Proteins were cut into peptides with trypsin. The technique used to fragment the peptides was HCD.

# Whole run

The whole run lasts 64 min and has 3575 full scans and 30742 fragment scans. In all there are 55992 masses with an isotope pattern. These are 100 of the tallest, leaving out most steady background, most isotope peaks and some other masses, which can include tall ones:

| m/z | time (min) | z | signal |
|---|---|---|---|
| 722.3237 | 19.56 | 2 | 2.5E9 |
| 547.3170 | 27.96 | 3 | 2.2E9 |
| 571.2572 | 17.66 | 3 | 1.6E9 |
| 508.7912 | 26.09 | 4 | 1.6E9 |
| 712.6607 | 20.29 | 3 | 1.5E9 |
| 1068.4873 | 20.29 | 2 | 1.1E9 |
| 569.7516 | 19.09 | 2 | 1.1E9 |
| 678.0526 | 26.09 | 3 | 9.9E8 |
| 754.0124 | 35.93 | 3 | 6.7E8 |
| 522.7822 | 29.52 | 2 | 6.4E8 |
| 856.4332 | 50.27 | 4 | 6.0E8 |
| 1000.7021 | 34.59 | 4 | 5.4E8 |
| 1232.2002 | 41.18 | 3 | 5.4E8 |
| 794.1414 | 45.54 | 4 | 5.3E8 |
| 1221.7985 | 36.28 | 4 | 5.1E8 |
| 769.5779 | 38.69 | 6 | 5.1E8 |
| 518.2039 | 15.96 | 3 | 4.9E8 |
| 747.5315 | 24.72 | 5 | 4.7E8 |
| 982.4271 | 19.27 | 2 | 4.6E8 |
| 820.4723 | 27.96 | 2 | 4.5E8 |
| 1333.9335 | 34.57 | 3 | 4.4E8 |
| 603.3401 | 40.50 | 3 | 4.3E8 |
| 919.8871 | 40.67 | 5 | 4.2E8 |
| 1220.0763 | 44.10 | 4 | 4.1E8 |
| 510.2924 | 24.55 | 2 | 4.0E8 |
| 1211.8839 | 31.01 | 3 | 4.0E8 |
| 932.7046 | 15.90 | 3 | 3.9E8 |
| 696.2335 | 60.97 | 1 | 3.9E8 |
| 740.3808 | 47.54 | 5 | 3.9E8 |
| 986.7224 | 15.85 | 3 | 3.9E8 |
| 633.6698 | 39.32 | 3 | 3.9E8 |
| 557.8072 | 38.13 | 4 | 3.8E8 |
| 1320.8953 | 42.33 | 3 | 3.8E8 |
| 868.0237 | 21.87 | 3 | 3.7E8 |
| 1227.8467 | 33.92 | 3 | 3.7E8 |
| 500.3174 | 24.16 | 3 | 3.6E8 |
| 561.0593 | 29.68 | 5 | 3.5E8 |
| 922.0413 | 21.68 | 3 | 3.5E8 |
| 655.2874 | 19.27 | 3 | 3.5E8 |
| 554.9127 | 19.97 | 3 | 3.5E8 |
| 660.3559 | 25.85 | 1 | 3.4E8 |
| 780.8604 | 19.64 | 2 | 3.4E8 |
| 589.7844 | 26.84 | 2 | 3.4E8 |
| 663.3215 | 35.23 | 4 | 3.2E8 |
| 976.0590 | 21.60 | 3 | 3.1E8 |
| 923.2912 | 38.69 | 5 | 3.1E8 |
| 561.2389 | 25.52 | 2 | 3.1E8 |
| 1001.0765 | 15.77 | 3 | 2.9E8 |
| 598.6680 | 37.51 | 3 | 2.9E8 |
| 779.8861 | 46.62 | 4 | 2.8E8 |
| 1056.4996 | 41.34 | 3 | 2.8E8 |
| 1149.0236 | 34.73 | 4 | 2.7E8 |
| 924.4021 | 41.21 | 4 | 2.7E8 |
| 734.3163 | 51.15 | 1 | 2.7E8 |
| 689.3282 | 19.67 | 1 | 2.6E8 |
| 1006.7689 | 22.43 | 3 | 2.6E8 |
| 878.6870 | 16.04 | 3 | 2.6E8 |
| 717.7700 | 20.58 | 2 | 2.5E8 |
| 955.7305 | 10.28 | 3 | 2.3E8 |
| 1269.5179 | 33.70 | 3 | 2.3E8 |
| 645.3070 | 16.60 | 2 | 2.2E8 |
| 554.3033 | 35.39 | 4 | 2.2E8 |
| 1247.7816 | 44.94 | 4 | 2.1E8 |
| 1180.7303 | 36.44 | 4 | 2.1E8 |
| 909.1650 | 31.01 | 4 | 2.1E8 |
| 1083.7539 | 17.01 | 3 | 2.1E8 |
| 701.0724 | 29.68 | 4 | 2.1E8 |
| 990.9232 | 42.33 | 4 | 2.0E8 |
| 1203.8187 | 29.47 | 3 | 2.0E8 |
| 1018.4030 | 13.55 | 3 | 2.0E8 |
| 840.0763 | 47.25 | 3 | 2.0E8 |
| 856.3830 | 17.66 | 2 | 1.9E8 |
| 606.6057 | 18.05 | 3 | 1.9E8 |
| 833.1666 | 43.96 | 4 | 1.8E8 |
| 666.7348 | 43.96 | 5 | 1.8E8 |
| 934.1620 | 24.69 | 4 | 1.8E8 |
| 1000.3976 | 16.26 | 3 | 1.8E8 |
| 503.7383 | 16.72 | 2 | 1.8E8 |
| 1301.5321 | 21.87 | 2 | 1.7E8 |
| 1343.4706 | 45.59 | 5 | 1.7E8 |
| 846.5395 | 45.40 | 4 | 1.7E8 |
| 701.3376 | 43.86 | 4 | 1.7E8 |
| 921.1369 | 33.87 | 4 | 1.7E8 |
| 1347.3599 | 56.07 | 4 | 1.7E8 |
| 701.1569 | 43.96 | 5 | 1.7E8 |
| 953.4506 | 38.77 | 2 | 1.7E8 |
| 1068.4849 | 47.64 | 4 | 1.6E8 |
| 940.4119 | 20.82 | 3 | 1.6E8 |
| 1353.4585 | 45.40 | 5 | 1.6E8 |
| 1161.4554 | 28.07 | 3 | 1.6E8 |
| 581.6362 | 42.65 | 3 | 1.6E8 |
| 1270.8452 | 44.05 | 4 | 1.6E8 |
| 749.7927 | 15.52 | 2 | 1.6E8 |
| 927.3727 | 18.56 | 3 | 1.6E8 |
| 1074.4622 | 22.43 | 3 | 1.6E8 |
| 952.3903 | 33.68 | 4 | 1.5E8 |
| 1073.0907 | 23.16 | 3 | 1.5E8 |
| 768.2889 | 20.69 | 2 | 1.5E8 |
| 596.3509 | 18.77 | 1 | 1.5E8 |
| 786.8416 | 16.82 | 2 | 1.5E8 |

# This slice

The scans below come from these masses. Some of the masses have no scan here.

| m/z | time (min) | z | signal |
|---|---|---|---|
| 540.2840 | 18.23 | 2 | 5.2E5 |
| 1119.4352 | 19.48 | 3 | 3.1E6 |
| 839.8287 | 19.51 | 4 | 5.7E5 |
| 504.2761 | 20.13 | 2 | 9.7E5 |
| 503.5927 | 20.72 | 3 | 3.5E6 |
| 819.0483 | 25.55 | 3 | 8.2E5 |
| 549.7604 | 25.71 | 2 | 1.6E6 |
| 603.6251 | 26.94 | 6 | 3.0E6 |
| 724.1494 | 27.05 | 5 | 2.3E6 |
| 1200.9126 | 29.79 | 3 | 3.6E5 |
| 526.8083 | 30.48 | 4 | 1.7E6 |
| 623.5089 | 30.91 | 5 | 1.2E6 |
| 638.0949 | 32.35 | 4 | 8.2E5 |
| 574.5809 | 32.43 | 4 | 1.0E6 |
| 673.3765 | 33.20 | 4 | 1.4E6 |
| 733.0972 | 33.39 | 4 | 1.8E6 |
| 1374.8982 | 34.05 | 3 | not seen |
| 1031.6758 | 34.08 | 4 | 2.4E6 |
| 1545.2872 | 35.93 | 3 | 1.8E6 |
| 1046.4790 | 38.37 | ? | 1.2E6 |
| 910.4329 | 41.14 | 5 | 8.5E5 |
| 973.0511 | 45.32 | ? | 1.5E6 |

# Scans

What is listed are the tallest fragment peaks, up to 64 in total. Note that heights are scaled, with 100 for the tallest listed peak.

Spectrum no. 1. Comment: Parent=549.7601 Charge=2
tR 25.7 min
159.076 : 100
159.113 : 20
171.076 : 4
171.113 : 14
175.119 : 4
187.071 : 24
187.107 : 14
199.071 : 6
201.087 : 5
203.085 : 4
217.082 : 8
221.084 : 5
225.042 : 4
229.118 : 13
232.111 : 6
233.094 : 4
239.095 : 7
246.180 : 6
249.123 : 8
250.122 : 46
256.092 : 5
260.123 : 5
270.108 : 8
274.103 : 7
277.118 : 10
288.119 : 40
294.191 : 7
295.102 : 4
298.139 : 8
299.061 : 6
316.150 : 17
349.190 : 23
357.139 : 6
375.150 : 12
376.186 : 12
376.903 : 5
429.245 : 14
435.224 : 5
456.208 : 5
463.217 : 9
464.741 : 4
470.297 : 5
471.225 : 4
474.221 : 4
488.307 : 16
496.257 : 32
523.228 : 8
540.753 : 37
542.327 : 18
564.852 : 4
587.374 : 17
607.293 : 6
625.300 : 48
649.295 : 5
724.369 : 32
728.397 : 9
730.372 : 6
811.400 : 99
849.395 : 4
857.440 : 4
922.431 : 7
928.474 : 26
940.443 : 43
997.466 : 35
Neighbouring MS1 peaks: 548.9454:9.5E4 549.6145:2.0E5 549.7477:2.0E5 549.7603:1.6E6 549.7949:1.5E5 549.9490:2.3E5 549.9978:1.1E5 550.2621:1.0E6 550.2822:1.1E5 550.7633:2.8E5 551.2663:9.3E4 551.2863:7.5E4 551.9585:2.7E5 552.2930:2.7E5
Fragment assignments:
b2	159.076
int SV-CO	159.113
int GE	187.071
int SV	187.107
int ES-H2O	199.071
int VC	203.085
int ES	217.082
int VE	229.118
y2-H2O	232.111
y2-NH3	233.094
int EF-CO	249.123
y2	250.122
int GES-H2O	256.092
a3	260.123
b3-H2O	270.108
int GES	274.103
int EF	277.118
b3	288.119
int ESV-H2O	298.139
int ESV	316.150
y3	349.190
b4-H2O	357.139
b4	375.150
int VEF	376.186
b5-H2O	456.208
int SVEF	463.217
b5	474.221
y4	496.257
precursor-H2O++	540.753
y5-H2O	607.293
y5	625.300
y6	724.369
y7	811.400
b8	849.395
y8-H2O	922.431
y8	940.443
y9	997.466
Proposed peptide: TGESVEFVCK, probability 99%

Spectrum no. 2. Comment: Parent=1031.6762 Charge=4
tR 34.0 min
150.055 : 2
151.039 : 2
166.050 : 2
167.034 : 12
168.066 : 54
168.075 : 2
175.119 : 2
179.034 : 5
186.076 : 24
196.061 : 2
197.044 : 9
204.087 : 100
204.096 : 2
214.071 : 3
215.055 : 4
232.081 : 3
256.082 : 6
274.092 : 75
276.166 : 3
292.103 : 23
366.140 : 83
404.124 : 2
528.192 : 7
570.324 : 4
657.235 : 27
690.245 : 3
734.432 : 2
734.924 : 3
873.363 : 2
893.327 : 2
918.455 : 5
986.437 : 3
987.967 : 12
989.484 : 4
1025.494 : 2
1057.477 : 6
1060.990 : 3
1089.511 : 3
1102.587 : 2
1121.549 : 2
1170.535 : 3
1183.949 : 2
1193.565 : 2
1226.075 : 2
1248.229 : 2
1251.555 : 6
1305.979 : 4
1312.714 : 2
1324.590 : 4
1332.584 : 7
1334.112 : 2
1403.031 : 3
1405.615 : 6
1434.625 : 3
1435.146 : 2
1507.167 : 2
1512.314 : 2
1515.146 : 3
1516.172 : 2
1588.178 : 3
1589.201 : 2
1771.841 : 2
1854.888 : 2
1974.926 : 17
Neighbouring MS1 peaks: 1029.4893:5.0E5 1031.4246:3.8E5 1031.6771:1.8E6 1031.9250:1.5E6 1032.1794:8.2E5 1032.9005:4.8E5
Fragment assignments:
ox HexNAc-2H2O	168.066
y1	175.119
ox HexNAc-H2O	186.076
ox HexNAc	204.087
ox NeuAc-H2O	274.092
y2	276.166
ox NeuAc	292.103
ox HexHexNAc	366.140
int C(cam)QD	404.124
ox Hex2HexNAc	528.192
ox HexHexNAcNeuAc	657.235
b7	873.363
b8	986.437
Y1++	987.967
b9	1057.477
Y1+Fuc++	1060.990
Y2++	1089.511
Y3++	1170.535
Y4++	1251.555
Y5++	1332.584
Y0	1771.841
Y1	1974.926
Proposed peptide: VC(cam)QDC(cam)PLLAPLN(HexNAc4Hex5Fuc1NeuAc2)DTR selected as M+1, probability 90%

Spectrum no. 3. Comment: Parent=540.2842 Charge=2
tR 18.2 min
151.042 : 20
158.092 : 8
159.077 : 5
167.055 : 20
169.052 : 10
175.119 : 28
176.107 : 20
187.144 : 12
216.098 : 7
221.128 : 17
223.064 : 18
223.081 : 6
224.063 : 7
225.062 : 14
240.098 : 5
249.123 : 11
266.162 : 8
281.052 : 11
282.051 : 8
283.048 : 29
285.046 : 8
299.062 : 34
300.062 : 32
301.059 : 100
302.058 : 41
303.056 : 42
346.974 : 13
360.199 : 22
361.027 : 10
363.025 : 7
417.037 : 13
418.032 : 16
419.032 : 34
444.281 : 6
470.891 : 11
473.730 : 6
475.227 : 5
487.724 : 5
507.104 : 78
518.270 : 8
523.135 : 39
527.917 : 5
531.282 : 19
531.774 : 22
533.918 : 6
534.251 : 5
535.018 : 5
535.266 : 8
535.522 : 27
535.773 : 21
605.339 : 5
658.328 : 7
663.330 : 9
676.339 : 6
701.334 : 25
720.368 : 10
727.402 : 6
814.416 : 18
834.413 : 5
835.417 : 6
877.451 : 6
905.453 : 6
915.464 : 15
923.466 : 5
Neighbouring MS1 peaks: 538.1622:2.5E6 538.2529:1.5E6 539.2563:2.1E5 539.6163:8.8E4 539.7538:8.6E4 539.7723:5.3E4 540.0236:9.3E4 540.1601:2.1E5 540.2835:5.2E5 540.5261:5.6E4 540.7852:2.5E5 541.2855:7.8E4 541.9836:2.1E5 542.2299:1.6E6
Fragment assignments:
y1-NH3	158.092
y1	175.119
a2	221.128
b2	249.123
y3	360.199
y4	475.227
precursor-H2O++	531.282
precursor-NH3++	531.774
b5	605.339
y6-NH3	701.334
b6	720.368
y7-NH3	814.416
b7	834.413
a8	877.451
b8	905.453
y8-NH3	915.464
Proposed peptide: FTISRDNAR, probability 98%

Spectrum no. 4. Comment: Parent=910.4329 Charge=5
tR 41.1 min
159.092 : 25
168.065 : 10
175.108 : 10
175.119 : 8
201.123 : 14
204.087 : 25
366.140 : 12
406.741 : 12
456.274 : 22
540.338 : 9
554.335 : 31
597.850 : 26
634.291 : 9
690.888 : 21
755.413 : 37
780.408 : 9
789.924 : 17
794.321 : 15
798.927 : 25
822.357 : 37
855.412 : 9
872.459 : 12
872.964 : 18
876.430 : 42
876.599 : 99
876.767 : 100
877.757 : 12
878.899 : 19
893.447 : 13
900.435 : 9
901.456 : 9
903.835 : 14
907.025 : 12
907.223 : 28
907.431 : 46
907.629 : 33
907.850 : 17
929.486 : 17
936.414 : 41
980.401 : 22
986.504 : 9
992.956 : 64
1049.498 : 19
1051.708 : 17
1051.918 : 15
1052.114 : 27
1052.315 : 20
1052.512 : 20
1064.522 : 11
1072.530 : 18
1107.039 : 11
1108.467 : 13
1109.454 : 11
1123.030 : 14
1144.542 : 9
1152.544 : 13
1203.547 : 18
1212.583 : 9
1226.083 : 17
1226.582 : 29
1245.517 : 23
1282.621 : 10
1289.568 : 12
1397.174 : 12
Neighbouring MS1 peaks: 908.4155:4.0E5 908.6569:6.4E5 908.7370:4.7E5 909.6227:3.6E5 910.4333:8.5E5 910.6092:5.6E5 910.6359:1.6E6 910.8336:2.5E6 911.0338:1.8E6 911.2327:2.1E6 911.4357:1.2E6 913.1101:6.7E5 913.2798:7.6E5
Fragment assignments:
Imm-W	159.092
y1	175.119
b7++	406.741
b8++	456.274
b10++	554.335
b11++	597.850
y6	634.291
b12++	690.888
b13++	755.413
b14-H2O++	789.924
y7	794.321
b14++	798.927
y14++	822.357
b22+++	855.412
b15++	872.459
b15++ isotope	872.964
y15++	878.899
precursor-NH3^5	907.025
precursor-NH3^5 isotope	907.223
precursor-NH3^5 2nd isotope	907.431
precursor-NH3^5 3rd isotope	907.629
b16++	929.486
y16++	936.414
y8	980.401
b17++	986.504
y17++	992.956
y18++	1049.498
b19++	1072.530
y9	1108.467
y19++	1123.030
b20++	1152.544
b21++	1226.083
b21++ isotope	1226.582
y10	1245.517
b22++	1282.621
Proposed peptide: RVVRATEVPVSWESFNNGDC(cam)FILDLGNNIHQWC(cam)GSNSNR, probability 99%

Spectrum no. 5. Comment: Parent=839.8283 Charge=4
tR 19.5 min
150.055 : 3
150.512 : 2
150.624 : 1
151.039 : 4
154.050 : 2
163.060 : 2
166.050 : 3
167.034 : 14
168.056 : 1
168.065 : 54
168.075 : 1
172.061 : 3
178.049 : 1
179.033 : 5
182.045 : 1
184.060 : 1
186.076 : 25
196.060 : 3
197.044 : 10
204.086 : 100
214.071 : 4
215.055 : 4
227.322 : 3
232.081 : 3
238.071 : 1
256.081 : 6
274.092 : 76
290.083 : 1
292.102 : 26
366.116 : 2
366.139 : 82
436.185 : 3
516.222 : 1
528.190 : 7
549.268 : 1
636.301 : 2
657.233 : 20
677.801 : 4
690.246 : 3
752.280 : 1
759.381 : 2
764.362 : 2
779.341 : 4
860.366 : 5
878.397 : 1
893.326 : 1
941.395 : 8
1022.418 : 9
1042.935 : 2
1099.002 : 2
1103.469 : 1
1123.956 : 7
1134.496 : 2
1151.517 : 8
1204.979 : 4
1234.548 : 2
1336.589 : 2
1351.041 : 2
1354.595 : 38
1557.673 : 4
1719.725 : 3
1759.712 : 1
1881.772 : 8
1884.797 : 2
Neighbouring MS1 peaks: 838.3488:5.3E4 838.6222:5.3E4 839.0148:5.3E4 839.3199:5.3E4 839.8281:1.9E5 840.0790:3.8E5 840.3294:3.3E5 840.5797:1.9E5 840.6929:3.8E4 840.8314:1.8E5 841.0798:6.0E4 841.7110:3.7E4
Fragment assignments:
ox HexNAc-2H2O	168.065
ox HexNAc-H2O	186.076
ox HexNAc	204.086
ox NeuAc-H2O	274.092
ox NeuAc	292.102
ox HexHexNAc	366.139
y3	436.185
b4	516.222
ox Hex2HexNAc	528.190
y4	549.268
y5	636.301
ox HexHexNAcNeuAc	657.233
Y1++	677.801
y6	764.362
Y2++	779.341
Y3++	860.366
y7	878.397
Y4++	941.395
Y5++	1022.418
Y0	1151.517
Y1	1354.595
Y2	1557.673
Y3	1719.725
Y4	1881.772
Proposed peptide: C(cam)IN(HexNAc4Hex5NeuAc2)QSIC(cam)EK, probability 90%

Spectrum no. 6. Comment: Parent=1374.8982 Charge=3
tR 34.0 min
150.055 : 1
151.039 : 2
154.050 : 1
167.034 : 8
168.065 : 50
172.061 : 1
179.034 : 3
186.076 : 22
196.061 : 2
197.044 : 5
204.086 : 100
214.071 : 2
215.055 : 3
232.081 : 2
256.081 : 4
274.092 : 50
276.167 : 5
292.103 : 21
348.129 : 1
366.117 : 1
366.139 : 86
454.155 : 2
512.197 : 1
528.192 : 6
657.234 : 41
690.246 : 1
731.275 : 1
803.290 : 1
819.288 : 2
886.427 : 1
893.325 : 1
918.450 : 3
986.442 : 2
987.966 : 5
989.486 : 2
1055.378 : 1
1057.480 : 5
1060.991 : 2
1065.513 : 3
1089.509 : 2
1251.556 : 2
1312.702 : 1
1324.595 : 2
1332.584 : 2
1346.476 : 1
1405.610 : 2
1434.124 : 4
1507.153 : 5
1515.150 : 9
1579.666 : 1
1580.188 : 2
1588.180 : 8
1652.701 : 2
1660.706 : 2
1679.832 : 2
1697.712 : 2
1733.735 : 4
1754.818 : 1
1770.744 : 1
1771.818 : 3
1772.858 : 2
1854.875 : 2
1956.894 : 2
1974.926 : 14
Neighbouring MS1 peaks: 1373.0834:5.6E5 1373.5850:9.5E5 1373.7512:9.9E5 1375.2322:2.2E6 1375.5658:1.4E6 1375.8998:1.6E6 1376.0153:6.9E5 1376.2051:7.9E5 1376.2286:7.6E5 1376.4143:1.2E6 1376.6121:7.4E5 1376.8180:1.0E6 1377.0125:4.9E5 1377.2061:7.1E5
Fragment assignments:
ox HexNAc-2H2O	168.065
ox HexNAc-H2O	186.076
ox HexNAc	204.086
ox NeuAc-H2O	274.092
y2	276.167
ox NeuAc	292.103
ox HexHexNAc	366.139
ox HexHexNAcFuc	512.197
ox Hex2HexNAc	528.192
ox HexHexNAcNeuAc	657.234
Y0++	886.427
b8	986.442
Y1++	987.966
b9	1057.480
Y1+Fuc++	1060.991
Y2++	1089.509
Y4++	1251.556
Y5++	1332.584
Y0	1771.818
Y1	1974.926
Proposed peptide: VC(cam)QDC(cam)PLLAPLN(HexNAc4Hex5Fuc1NeuAc2)DTR, probability 90%

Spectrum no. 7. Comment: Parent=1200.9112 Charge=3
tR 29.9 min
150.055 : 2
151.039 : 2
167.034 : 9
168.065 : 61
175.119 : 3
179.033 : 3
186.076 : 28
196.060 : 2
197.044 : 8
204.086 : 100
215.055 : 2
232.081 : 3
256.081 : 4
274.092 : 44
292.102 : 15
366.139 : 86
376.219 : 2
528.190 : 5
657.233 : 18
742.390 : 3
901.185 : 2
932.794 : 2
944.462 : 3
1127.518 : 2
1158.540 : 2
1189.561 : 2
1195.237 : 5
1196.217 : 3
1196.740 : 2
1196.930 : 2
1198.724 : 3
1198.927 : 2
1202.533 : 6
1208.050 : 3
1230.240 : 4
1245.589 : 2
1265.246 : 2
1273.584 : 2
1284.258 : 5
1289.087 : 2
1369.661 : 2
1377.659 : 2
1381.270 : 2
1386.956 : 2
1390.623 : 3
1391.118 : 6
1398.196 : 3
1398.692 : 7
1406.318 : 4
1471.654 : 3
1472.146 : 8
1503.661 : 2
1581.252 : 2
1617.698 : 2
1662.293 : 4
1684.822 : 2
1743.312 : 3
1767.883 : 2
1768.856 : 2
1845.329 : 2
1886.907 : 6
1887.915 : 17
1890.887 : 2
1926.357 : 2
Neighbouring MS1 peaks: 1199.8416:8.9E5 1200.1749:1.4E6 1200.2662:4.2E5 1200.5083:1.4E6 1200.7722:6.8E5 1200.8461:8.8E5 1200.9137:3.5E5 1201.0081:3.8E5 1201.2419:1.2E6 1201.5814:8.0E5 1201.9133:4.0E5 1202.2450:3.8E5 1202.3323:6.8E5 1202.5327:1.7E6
Fragment assignments:
y3	376.219
precursor-NH3+++	1195.237
b21++	1245.589
y11	1377.659
y28-H2O++	1684.822
Proposed peptide: LTVDKSRWQQGNVFSC(cam)SVMHEALHNHYTQK, probability 60%

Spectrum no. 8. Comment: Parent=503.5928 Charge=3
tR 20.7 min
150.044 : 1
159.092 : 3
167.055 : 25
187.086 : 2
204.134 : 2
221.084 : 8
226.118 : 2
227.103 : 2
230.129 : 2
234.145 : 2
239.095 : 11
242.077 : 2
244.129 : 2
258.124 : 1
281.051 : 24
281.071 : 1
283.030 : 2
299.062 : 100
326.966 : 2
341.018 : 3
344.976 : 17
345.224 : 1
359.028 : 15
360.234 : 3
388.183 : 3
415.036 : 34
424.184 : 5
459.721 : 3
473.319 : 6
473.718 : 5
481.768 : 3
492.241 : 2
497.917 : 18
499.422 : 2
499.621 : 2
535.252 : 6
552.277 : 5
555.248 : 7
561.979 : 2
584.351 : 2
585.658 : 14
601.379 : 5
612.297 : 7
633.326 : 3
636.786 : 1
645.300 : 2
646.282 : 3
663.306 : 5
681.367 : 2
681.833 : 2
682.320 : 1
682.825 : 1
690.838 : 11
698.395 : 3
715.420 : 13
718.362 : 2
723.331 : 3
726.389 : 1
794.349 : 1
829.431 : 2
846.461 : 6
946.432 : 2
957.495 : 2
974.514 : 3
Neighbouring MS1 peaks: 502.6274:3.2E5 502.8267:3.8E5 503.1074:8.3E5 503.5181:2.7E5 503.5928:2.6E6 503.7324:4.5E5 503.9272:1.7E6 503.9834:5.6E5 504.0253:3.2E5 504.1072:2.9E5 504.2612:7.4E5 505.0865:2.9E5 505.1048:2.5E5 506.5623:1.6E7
Fragment assignments:
y2	204.134
b2-H2O	226.118
b2-NH3	227.103
b2	244.129
y3	360.234
b4	388.183
y4	473.319
precursor-NH3+++	497.917
b5	535.252
y5-NH3	584.351
y5	601.379
y11++	633.326
b6-H2O	645.300
b6-NH3	646.282
b6	663.306
b12++	681.833
y12-NH3++	682.320
y12-NH3++ isotope	682.825
y12++	690.838
y6-NH3	698.395
y6	715.420
b7	794.349
y7-NH3	829.431
y7	846.461
y8-NH3	957.495
y8	974.514
Proposed peptide: KDSGFQMNQLRGK, probability 99%

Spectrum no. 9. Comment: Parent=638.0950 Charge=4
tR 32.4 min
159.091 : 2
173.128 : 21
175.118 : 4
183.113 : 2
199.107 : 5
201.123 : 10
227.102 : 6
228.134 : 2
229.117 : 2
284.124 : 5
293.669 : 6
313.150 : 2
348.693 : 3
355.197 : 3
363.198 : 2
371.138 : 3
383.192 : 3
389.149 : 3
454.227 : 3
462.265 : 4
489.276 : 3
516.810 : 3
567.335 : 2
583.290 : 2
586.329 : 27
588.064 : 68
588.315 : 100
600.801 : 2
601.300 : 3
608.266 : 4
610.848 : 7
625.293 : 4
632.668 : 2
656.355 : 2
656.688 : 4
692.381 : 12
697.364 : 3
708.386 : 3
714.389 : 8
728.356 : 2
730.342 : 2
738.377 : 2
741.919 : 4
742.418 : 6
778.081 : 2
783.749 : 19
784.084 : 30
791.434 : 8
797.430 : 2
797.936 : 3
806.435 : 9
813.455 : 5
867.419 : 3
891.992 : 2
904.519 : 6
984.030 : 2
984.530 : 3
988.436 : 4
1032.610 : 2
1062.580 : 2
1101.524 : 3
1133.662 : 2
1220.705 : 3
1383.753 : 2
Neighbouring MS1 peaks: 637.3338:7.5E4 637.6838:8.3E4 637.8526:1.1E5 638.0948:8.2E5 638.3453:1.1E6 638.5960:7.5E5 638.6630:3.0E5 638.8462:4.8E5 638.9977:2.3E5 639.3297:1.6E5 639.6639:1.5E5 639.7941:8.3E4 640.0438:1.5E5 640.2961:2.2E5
Fragment assignments:
a2	173.128
y1	175.118
b2-H2O	183.113
b2	201.123
int GVA	228.134
int PEG	284.124
y3	363.198
int PEGV	383.192
int PEGVA	454.227
y4	462.265
y9++	516.810
y10++	567.335
y22++++	588.064
y22++++ isotope	588.315
y11++	610.848
y18+++	656.355
y18+++ isotope	656.688
y12++	692.381
y20+++	708.386
y13++	741.919
y13++ isotope	742.418
y22+++	783.749
y22+++ isotope	784.084
y7	791.434
y14-H2O++	797.430
y14-H2O++ isotope	797.936
y14++	806.435
y8	904.519
y18++	984.030
y18++ isotope	984.530
y9	1032.610
y10	1133.662
y12	1383.753
Proposed peptide: SLPEGVANGIEVYSTKINSKVTSR, probability 99%

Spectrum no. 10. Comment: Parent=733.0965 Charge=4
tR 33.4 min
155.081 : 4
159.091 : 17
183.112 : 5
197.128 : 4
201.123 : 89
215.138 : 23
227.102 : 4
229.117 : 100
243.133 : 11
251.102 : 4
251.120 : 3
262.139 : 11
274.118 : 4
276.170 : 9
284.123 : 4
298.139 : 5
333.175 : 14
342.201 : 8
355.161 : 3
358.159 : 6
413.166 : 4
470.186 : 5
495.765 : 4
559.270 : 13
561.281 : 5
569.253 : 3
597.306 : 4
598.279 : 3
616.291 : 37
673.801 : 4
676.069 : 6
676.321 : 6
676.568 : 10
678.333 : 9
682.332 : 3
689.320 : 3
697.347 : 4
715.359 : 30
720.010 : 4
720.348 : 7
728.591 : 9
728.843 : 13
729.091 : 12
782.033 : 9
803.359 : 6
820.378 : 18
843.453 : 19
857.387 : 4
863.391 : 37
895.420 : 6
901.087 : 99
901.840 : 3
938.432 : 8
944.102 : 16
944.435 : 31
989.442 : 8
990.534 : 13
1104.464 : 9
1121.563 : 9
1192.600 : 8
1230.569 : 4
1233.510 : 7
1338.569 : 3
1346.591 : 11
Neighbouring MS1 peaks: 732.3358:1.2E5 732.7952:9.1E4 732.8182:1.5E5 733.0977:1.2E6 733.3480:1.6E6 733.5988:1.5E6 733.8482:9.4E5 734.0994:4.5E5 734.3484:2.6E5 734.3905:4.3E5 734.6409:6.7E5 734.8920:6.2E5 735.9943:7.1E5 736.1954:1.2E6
Fragment assignments:
int GP	155.081
Imm-W	159.091
a2	201.123
int EL-CO	215.138
int PE	227.102
b2	229.117
int EL	243.133
y2	262.139
int FK	276.170
int GPE	284.123
int PEA	298.139
y3	333.175
b3	342.201
int GPEA	355.161
int LED	358.159
int PEAD	413.166
y9++	495.765
y5	559.270
y10++	561.281
y6-H2O	598.279
y6	616.291
y24++++	676.069
y24++++ isotope	676.321
y24++++ 2nd isotope	676.568
y12++	678.333
y7-H2O	697.347
y7	715.359
y20+++	720.010
y20+++ isotope	720.348
precursor-H2O++++	728.591
precursor-NH3++++	728.843
precursor-NH3++++ isotope	729.091
y21+++	782.033
y22+++	820.378
y8	843.453
y23+++	863.391
y24+++	901.087
y25+++	944.102
y25+++ isotope	944.435
y10	1121.563
y11	1192.600
Proposed peptide: VELEDWNGRTSTADYAMFKVGPEADK, probability 99%

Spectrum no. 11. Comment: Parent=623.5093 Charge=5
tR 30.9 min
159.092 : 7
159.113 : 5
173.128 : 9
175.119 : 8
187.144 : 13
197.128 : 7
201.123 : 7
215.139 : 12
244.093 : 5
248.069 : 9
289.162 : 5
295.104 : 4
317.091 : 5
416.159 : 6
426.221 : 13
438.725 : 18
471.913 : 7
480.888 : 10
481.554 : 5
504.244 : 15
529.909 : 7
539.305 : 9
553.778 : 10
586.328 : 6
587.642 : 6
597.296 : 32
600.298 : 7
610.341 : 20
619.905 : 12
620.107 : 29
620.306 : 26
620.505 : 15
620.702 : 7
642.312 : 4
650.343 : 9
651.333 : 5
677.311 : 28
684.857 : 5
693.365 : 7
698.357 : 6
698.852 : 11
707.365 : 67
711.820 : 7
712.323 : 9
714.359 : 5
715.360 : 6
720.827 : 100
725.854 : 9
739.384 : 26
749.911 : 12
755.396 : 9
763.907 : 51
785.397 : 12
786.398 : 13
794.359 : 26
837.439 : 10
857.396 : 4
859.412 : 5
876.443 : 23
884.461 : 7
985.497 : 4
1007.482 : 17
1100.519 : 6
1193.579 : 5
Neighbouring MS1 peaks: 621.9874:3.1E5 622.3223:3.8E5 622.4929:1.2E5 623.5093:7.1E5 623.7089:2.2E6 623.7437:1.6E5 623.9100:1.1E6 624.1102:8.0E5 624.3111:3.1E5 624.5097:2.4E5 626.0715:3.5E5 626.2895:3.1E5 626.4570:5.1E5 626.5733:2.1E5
Fragment assignments:
Imm-W	159.092
int TV-CO	173.128
y1	175.119
a2	187.144
b2-H2O	197.128
int TV	201.123
b2	215.139
int SC(cam)	248.069
y2	289.162
y3	426.221
y7++	438.725
b12+++	471.913
y12+++	480.888
y8++	504.244
y13+++	529.909
y4	539.305
y9++	553.778
b15+++	587.642
y10++	597.296
y5	610.341
precursor-H2O^5	619.905
precursor-NH3^5	620.107
precursor-NH3^5 isotope	620.306
precursor-NH3^5 2nd isotope	620.505
precursor-NH3^5 3rd isotope	620.702
b11++	650.343
y11++	677.311
b12-H2O++	698.357
b12-NH3++	698.852
b12++	707.365
y12-H2O++	711.820
y12-H2O++ isotope	712.323
y12++	720.827
y6	739.384
b13-NH3++	755.396
b13++	763.907
y13++	794.359
b14++	837.439
y7-NH3	859.412
y7	876.443
y8	1007.482
y10	1193.579
Proposed peptide: LTVDKSRWQQGNIFSC(cam)SVMHEALHNR, probability 99%

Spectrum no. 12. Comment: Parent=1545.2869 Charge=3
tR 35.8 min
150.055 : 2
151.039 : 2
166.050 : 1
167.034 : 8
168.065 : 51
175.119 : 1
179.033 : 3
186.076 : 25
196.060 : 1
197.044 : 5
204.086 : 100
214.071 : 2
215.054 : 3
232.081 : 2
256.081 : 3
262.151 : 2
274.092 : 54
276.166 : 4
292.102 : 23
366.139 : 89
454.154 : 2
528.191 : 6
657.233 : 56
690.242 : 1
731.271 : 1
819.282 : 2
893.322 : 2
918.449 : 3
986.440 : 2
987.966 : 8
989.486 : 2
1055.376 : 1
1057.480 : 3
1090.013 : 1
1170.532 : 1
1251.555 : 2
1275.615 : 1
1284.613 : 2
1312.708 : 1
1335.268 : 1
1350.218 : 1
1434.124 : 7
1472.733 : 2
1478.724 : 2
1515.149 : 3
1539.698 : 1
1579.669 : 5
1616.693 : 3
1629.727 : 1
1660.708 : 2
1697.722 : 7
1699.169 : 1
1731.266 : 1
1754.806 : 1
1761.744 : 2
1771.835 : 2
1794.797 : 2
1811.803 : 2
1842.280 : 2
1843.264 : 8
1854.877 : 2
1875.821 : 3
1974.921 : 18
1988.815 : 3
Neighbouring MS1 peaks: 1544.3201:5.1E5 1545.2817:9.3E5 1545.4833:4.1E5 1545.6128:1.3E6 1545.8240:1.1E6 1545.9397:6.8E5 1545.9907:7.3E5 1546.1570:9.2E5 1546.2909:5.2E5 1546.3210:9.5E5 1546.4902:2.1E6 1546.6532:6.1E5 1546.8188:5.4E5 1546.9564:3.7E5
Fragment assignments:
ox HexNAc-2H2O	168.065
y1	175.119
ox HexNAc-H2O	186.076
ox HexNAc	204.086
ox NeuAc-H2O	274.092
y2	276.166
ox NeuAc	292.102
ox HexHexNAc	366.139
ox Hex2HexNAc	528.191
ox HexHexNAcNeuAc	657.233
b8	986.440
Y1++	987.966
b9	1057.480
Y3++	1170.532
Y4++	1251.555
Y0	1771.835
Y1	1974.921
Proposed peptide: VC(cam)QDC(cam)PLLAPLN(HexNAc5Hex6NeuAc3)DTR selected as M+1, probability 90%

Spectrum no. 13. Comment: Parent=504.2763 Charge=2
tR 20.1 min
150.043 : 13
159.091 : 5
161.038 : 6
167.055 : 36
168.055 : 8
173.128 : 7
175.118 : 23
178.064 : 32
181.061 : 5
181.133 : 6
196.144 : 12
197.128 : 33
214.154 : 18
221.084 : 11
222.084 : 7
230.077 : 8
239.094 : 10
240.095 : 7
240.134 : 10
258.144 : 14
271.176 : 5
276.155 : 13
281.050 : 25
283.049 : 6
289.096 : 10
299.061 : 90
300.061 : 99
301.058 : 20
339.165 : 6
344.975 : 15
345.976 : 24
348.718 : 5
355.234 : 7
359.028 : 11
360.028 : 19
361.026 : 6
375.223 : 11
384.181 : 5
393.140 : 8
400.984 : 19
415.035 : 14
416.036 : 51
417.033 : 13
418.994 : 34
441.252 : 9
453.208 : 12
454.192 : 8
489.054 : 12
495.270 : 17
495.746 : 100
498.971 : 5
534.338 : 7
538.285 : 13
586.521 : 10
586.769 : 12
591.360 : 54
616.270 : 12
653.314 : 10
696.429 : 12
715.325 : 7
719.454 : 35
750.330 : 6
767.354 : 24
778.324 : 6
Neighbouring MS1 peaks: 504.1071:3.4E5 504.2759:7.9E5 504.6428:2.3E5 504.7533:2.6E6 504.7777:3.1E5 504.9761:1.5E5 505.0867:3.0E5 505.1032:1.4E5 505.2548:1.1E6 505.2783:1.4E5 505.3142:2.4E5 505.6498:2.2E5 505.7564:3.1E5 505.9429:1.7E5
Fragment assignments:
y1	175.118
y2-NH3	271.176
b2	289.096
precursor-H2O++	495.270
y4	534.338
y5	591.360
y6	719.454
Proposed peptide: C(cam)QKGFVLR, probability 90%

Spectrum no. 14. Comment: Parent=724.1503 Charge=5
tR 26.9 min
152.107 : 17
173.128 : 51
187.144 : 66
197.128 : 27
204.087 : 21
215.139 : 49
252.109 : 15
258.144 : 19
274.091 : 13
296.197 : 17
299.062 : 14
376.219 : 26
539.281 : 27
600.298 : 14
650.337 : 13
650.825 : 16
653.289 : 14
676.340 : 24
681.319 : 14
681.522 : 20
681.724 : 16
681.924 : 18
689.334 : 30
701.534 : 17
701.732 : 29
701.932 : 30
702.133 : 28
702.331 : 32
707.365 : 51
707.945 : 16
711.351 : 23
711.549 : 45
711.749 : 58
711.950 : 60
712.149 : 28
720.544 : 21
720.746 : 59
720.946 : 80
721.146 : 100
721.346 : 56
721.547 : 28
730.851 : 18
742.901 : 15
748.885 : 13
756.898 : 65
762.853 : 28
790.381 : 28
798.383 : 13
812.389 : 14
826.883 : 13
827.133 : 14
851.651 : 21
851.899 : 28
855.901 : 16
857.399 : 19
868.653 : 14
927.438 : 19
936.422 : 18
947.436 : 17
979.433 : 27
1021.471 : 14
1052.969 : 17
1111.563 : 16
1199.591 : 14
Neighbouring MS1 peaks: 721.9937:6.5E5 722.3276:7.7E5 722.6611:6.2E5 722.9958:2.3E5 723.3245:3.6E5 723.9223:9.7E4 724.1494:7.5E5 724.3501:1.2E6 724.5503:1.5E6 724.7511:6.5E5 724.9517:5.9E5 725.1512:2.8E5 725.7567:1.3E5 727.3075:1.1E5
Fragment assignments:
a2	187.144
b2-H2O	197.128
b2	215.139
y2-NH3	258.144
b3-H2O	296.197
y3	376.219
y4	539.281
b11++	650.337
y16+++	653.289
y5	676.340
y28^5	681.319
y28^5 isotope	681.522
y28^5 2nd isotope	681.724
y28^5 3rd isotope	681.924
y11++	689.334
y29^5	701.534
y29^5 isotope	701.732
y29^5 2nd isotope	701.932
y29^5 3rd isotope	702.133
b12++	707.365
precursor-CH4SO^5	711.351
precursor-CH4SO^5 isotope	711.549
precursor-CH4SO^5 2nd isotope	711.749
precursor-CH4SO^5 3rd isotope	711.950
precursor-H2O^5	720.544
precursor-NH3^5	720.746
precursor-NH3^5 isotope	720.946
precursor-NH3^5 2nd isotope	721.146
precursor-NH3^5 3rd isotope	721.346
y12-CH4SO++	730.851
b13++	756.898
y12++	762.853
y6	790.381
y13++	812.389
y14++	855.901
y7	927.438
y16-CH4SO++	947.436
y16++	979.433
y17++	1052.969
y9	1111.563
Proposed peptide: LTVDKSRWQQGNVFSC(cam)SVM(ox)HEALHNHYTQK, probability 99%

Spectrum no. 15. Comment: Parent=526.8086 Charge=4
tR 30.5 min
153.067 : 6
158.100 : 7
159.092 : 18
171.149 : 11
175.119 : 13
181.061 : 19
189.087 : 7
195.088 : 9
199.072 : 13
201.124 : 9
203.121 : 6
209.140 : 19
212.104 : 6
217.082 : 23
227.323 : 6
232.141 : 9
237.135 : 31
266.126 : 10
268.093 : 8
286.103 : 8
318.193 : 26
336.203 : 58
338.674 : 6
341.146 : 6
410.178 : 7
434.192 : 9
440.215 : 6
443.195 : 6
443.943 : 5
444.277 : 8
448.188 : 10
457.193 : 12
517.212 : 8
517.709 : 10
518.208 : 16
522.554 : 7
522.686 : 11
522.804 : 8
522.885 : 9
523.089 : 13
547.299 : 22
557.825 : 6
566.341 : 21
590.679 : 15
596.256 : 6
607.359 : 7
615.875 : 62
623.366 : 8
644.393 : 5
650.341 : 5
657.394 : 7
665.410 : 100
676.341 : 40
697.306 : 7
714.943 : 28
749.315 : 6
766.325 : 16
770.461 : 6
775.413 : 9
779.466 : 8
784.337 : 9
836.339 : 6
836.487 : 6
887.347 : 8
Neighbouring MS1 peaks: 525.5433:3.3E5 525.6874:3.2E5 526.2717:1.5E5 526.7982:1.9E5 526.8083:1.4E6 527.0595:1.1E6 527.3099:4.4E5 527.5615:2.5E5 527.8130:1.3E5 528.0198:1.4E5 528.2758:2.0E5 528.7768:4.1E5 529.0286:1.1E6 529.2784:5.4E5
Fragment assignments:
y1	175.119
a2	209.140
int PN	212.104
y2	232.141
b2	237.135
b3-H2O	318.193
b3	336.203
b6++	338.674
int PNE	341.146
int VPNE	440.215
y11+++	443.943
y11+++ isotope	444.277
precursor-NH3++++	522.554
precursor-NH3++++ isotope	522.804
b5	547.299
y9-NH3++	557.825
y9++	566.341
y10-NH3++	607.359
y10++	615.875
y16+++	623.366
y11++	665.410
b6	676.341
y12++	714.943
y13-H2O++	770.461
b7	775.413
y13++	779.466
y14++	836.487
Proposed peptide: HVVPNEVVVQRLFQVKGR, probability 99%

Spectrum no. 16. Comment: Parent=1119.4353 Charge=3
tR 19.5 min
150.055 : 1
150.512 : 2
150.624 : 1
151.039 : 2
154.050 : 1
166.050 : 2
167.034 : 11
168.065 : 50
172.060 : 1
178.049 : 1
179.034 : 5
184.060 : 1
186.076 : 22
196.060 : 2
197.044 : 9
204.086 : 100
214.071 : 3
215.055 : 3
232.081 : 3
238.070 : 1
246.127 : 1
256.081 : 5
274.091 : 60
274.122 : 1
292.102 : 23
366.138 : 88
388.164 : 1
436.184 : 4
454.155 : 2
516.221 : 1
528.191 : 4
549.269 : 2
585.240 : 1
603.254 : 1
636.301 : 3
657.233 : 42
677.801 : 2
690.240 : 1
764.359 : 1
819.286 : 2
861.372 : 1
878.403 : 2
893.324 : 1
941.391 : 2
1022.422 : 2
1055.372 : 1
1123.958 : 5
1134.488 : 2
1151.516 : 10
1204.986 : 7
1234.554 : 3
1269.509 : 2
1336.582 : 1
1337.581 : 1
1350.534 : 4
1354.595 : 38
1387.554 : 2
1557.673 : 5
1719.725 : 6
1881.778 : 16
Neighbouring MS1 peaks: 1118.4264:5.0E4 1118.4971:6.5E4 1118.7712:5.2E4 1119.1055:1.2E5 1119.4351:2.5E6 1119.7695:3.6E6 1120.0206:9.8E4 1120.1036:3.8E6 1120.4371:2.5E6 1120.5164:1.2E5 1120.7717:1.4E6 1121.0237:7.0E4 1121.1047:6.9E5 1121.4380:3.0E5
Fragment assignments:
ox HexNAc-2H2O	168.065
ox HexNAc-H2O	186.076
ox HexNAc	204.086
a2	246.127
ox NeuAc-H2O	274.091
b2	274.122
ox NeuAc	292.102
ox HexHexNAc	366.138
b3	388.164
y3	436.184
b4	516.221
ox Hex2HexNAc	528.191
y4	549.269
b5-H2O	585.240
b5	603.254
y5	636.301
ox HexHexNAcNeuAc	657.233
Y1++	677.801
y6	764.359
y7-NH3	861.372
y7	878.403
Y4++	941.391
Y5++	1022.422
Y0	1151.516
Y1	1354.595
Y2	1557.673
Y3	1719.725
Y4	1881.778
Proposed peptide: C(cam)IN(HexNAc4Hex5NeuAc2)QSIC(cam)EK, probability 90%

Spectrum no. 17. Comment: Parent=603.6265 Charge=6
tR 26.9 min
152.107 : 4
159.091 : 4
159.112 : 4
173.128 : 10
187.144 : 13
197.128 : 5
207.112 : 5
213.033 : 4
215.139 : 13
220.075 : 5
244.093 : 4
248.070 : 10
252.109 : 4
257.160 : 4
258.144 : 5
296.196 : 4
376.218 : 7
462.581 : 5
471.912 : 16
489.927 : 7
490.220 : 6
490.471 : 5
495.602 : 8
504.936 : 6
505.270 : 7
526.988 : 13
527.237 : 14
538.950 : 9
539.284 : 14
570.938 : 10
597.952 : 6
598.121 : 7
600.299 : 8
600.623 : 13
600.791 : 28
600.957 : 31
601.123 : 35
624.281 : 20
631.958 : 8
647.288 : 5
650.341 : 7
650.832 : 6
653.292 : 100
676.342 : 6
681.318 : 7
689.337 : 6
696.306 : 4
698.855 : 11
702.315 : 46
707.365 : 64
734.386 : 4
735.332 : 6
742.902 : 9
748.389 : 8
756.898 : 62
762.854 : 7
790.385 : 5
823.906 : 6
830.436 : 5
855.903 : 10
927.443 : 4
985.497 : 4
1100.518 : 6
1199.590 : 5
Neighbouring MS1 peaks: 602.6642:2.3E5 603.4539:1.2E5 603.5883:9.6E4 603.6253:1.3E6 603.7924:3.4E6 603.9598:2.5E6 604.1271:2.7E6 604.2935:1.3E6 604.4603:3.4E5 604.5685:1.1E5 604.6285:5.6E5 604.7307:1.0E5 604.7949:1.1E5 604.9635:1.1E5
The same neutral mass as scan 14, in a different charge state and at about the same time. The peaks in common include that scan's y4, y5, y6, y7, y11++, y12++, y14++ and y16+++.
Fragment assignments:
Imm-W	159.091
a2	187.144
b2-H2O	197.128
b2	215.139
int SC(cam)-CO	220.075
int SC(cam)	248.070
int HN	252.109
y2-H2O	257.160
y2-NH3	258.144
b3-H2O	296.196
y3	376.218
b12+++	471.912
b13+++	504.936
b13+++ isotope	505.270
y4	539.284
y14+++	570.938
precursor-H2O^6	600.623
precursor-NH3^6	600.791
precursor-NH3^6 isotope	600.957
precursor-NH3^6 2nd isotope	601.123
y15+++	624.281
b11++	650.341
y16+++	653.292
y5	676.342
y11++	689.337
b12-NH3++	698.855
y17+++	702.315
b12++	707.365
y18+++	735.332
b13-NH3++	748.389
b13++	756.898
y12++	762.854
y6	790.385
y14-CH4SO++	823.906
b14++	830.436
y14++	855.903
y7	927.443
Proposed peptide: LTVDKSRWQQGNVFSC(cam)SVM(ox)HEALHNHYTQK, probability 90%

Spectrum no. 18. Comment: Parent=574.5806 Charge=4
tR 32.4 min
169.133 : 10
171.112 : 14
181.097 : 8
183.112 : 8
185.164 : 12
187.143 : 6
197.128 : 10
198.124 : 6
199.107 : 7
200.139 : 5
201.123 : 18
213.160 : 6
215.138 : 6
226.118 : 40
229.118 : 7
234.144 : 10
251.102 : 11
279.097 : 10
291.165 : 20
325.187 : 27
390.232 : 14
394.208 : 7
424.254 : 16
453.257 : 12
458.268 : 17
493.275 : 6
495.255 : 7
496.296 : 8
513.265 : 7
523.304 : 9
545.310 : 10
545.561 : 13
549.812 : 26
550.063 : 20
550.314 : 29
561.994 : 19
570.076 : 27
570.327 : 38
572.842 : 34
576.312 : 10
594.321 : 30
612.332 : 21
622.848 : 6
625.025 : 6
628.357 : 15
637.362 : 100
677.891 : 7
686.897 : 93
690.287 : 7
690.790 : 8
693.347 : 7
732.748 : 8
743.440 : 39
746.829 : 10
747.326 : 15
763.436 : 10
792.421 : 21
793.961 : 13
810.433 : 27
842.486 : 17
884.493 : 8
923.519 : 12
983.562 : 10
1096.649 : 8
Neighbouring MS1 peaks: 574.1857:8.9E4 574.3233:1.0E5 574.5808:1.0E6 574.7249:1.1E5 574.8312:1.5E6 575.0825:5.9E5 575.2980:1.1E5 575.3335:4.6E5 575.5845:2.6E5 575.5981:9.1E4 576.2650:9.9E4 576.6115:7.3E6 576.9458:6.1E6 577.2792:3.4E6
Fragment assignments:
a2	169.133
int LG	171.112
int TP-H2O	181.097
int LV-CO	185.164
int TL-CO	187.143
b2	197.128
int PQ-CO	198.124
int TP	199.107
int VE-CO	201.123
int LV	213.160
int TL	215.138
int PQ	226.118
int VE	229.118
y2	234.144
y3	291.165
b3	325.187
y4	390.232
b4	424.254
y13+++	458.268
b5-H2O	493.275
int PQVST	513.265
y10++	523.304
y21++++	549.812
y21++++ isotope	550.063
y21++++ 2nd isotope	550.314
y16+++	561.994
precursor-H2O++++	570.076
precursor-NH3++++	570.327
y11++	572.842
b6-H2O	594.321
b6	612.332
y12-H2O++	628.357
y12++	637.362
y13-H2O++	677.891
y13++	686.897
y21+++	732.748
y14++	743.440
b8-H2O	792.421
y15++	793.961
b8	810.433
y16++	842.486
y17-NH3++	884.493
b9	923.519
Proposed peptide: VPQVSTPTLVEVSRNLGKVGSK, probability 99%

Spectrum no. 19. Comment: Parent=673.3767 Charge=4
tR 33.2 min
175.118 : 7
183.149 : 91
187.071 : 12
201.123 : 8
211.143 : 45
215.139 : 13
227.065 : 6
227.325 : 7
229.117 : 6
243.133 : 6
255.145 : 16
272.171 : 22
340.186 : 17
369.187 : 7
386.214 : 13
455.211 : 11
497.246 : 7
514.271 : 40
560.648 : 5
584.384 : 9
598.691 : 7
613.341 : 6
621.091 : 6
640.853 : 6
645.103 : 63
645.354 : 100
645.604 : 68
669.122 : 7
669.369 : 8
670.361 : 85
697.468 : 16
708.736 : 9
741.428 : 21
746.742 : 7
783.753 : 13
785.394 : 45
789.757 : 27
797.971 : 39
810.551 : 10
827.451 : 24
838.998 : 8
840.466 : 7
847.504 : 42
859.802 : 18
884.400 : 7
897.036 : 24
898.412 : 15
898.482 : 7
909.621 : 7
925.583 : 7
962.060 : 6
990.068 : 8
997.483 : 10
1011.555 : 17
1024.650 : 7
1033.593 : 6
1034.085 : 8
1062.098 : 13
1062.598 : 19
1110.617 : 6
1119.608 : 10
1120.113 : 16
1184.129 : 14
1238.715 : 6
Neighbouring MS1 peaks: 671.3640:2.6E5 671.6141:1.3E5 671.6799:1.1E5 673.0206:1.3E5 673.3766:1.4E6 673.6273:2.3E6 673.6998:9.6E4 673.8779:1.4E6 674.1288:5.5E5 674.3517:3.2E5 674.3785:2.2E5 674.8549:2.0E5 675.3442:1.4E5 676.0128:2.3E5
Fragment assignments:
y1	175.118
a2	183.149
int GE	187.071
int LS	201.123
b2	211.143
int IE-CO	215.139
int EV	229.117
int IE	243.133
y2-NH3	255.145
y2	272.171
int PIE	340.186
y3-NH3	369.187
y3	386.214
int PIED	455.211
y4-NH3	497.246
y4	514.271
b16+++	560.648
y5	613.341
y24++++	645.103
y24++++ isotope	645.354
y24++++ 2nd isotope	645.604
precursor-NH3++++	669.122
precursor-NH3++++ isotope	669.369
y6	670.361
y13++	741.428
y21+++	746.742
y7	785.394
y22+++	789.757
y14++	797.971
y23+++	827.451
y15-NH3++	838.998
b16++	840.466
y15++	847.504
y24+++	859.802
y16++	897.036
b9	898.412
y18++	990.068
b10	997.483
y9	1011.555
y19++	1033.593
y20++	1062.098
y20++ isotope	1062.598
y10	1110.617
y21++	1119.608
y21++ isotope	1120.113
y22++	1184.129
y11	1238.715
Proposed peptide: IPIEDGSGEVVLSRKVLLDGVQNPR, probability 99%

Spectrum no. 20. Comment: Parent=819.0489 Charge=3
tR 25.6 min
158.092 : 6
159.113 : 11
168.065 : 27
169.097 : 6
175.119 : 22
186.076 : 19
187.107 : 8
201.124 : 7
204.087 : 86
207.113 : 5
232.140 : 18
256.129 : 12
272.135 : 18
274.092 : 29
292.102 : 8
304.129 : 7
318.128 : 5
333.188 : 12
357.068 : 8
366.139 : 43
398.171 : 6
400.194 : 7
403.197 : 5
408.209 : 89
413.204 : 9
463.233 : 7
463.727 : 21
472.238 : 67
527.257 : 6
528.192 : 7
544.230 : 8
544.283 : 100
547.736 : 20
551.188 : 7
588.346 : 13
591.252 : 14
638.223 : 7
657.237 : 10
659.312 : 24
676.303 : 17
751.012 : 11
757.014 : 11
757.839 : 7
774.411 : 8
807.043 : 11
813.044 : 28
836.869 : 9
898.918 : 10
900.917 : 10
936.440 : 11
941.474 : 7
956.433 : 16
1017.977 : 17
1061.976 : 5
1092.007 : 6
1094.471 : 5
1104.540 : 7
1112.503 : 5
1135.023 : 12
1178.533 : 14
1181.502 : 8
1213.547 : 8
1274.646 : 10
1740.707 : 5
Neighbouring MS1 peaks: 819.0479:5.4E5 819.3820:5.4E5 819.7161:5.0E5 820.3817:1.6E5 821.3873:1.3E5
Fragment assignments:
y1-NH3	158.092
a2	159.113
b2-H2O	169.097
y1	175.119
b2	187.107
int LS	201.124
y2	232.140
b3-H2O	256.129
int RD	272.135
y3	333.188
int SFY	398.171
int QRD	400.194
b4-H2O	403.197
y7++	408.209
y8-H2O++	463.233
y8-NH3++	463.727
y8++	472.238
y5-NH3	527.257
y5	544.283
y9++	547.736
int C(triox)QRD	551.188
y10++	591.252
y6	659.312
y12++	676.303
y20+++	757.014
y13++	757.839
precursor-H2O+++	813.044
y15++	836.869
b16++	898.918
y16++	900.917
y17++	936.440
b9	941.474
b17++	956.433
y18++	1017.977
b19++	1061.976
y9	1094.471
b10	1104.540
b20++	1112.503
y20++	1135.023
y21++	1178.533
y10	1181.502
b12	1274.646
Proposed peptide: VSSFYAKGTYGLSC(triox)QRDPNTGR, probability 85%

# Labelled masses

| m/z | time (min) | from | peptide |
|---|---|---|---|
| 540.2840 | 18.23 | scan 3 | FTISRDNAR |
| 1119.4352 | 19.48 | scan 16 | C(cam)IN(HexNAc4Hex5NeuAc2)QSIC(cam)EK |
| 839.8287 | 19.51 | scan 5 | C(cam)IN(HexNAc4Hex5NeuAc2)QSIC(cam)EK |
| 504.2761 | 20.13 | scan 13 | C(cam)QKGFVLR |
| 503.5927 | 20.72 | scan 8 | KDSGFQMNQLRGK |
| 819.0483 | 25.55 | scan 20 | VSSFYAKGTYGLSC(triox)QRDPNTGR |
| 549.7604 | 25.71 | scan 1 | TGESVEFVCK |
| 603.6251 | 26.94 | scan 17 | LTVDKSRWQQGNVFSC(cam)SVM(ox)HEALHNHYTQK |
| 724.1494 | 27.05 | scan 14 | LTVDKSRWQQGNVFSC(cam)SVM(ox)HEALHNHYTQK |
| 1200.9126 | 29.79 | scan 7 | LTVDKSRWQQGNVFSC(cam)SVMHEALHNHYTQK (uncertain) |
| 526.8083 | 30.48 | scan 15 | HVVPNEVVVQRLFQVKGR |
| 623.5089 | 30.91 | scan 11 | LTVDKSRWQQGNIFSC(cam)SVMHEALHNR |
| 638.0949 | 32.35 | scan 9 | SLPEGVANGIEVYSTKINSKVTSR |
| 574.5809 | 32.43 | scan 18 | VPQVSTPTLVEVSRNLGKVGSK |
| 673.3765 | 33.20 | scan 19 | IPIEDGSGEVVLSRKVLLDGVQNPR |
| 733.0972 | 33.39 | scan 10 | VELEDWNGRTSTADYAMFKVGPEADK |
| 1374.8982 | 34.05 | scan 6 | VC(cam)QDC(cam)PLLAPLN(HexNAc4Hex5Fuc1NeuAc2)DTR |
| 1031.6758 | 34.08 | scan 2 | VC(cam)QDC(cam)PLLAPLN(HexNAc4Hex5Fuc1NeuAc2)DTR selected as M+1 |
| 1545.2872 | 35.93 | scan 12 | VC(cam)QDC(cam)PLLAPLN(HexNAc5Hex6NeuAc3)DTR selected as M+1 |
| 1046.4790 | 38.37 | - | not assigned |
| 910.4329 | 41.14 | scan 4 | RVVRATEVPVSWESFNNGDC(cam)FILDLGNNIHQWC(cam)GSNSNR |
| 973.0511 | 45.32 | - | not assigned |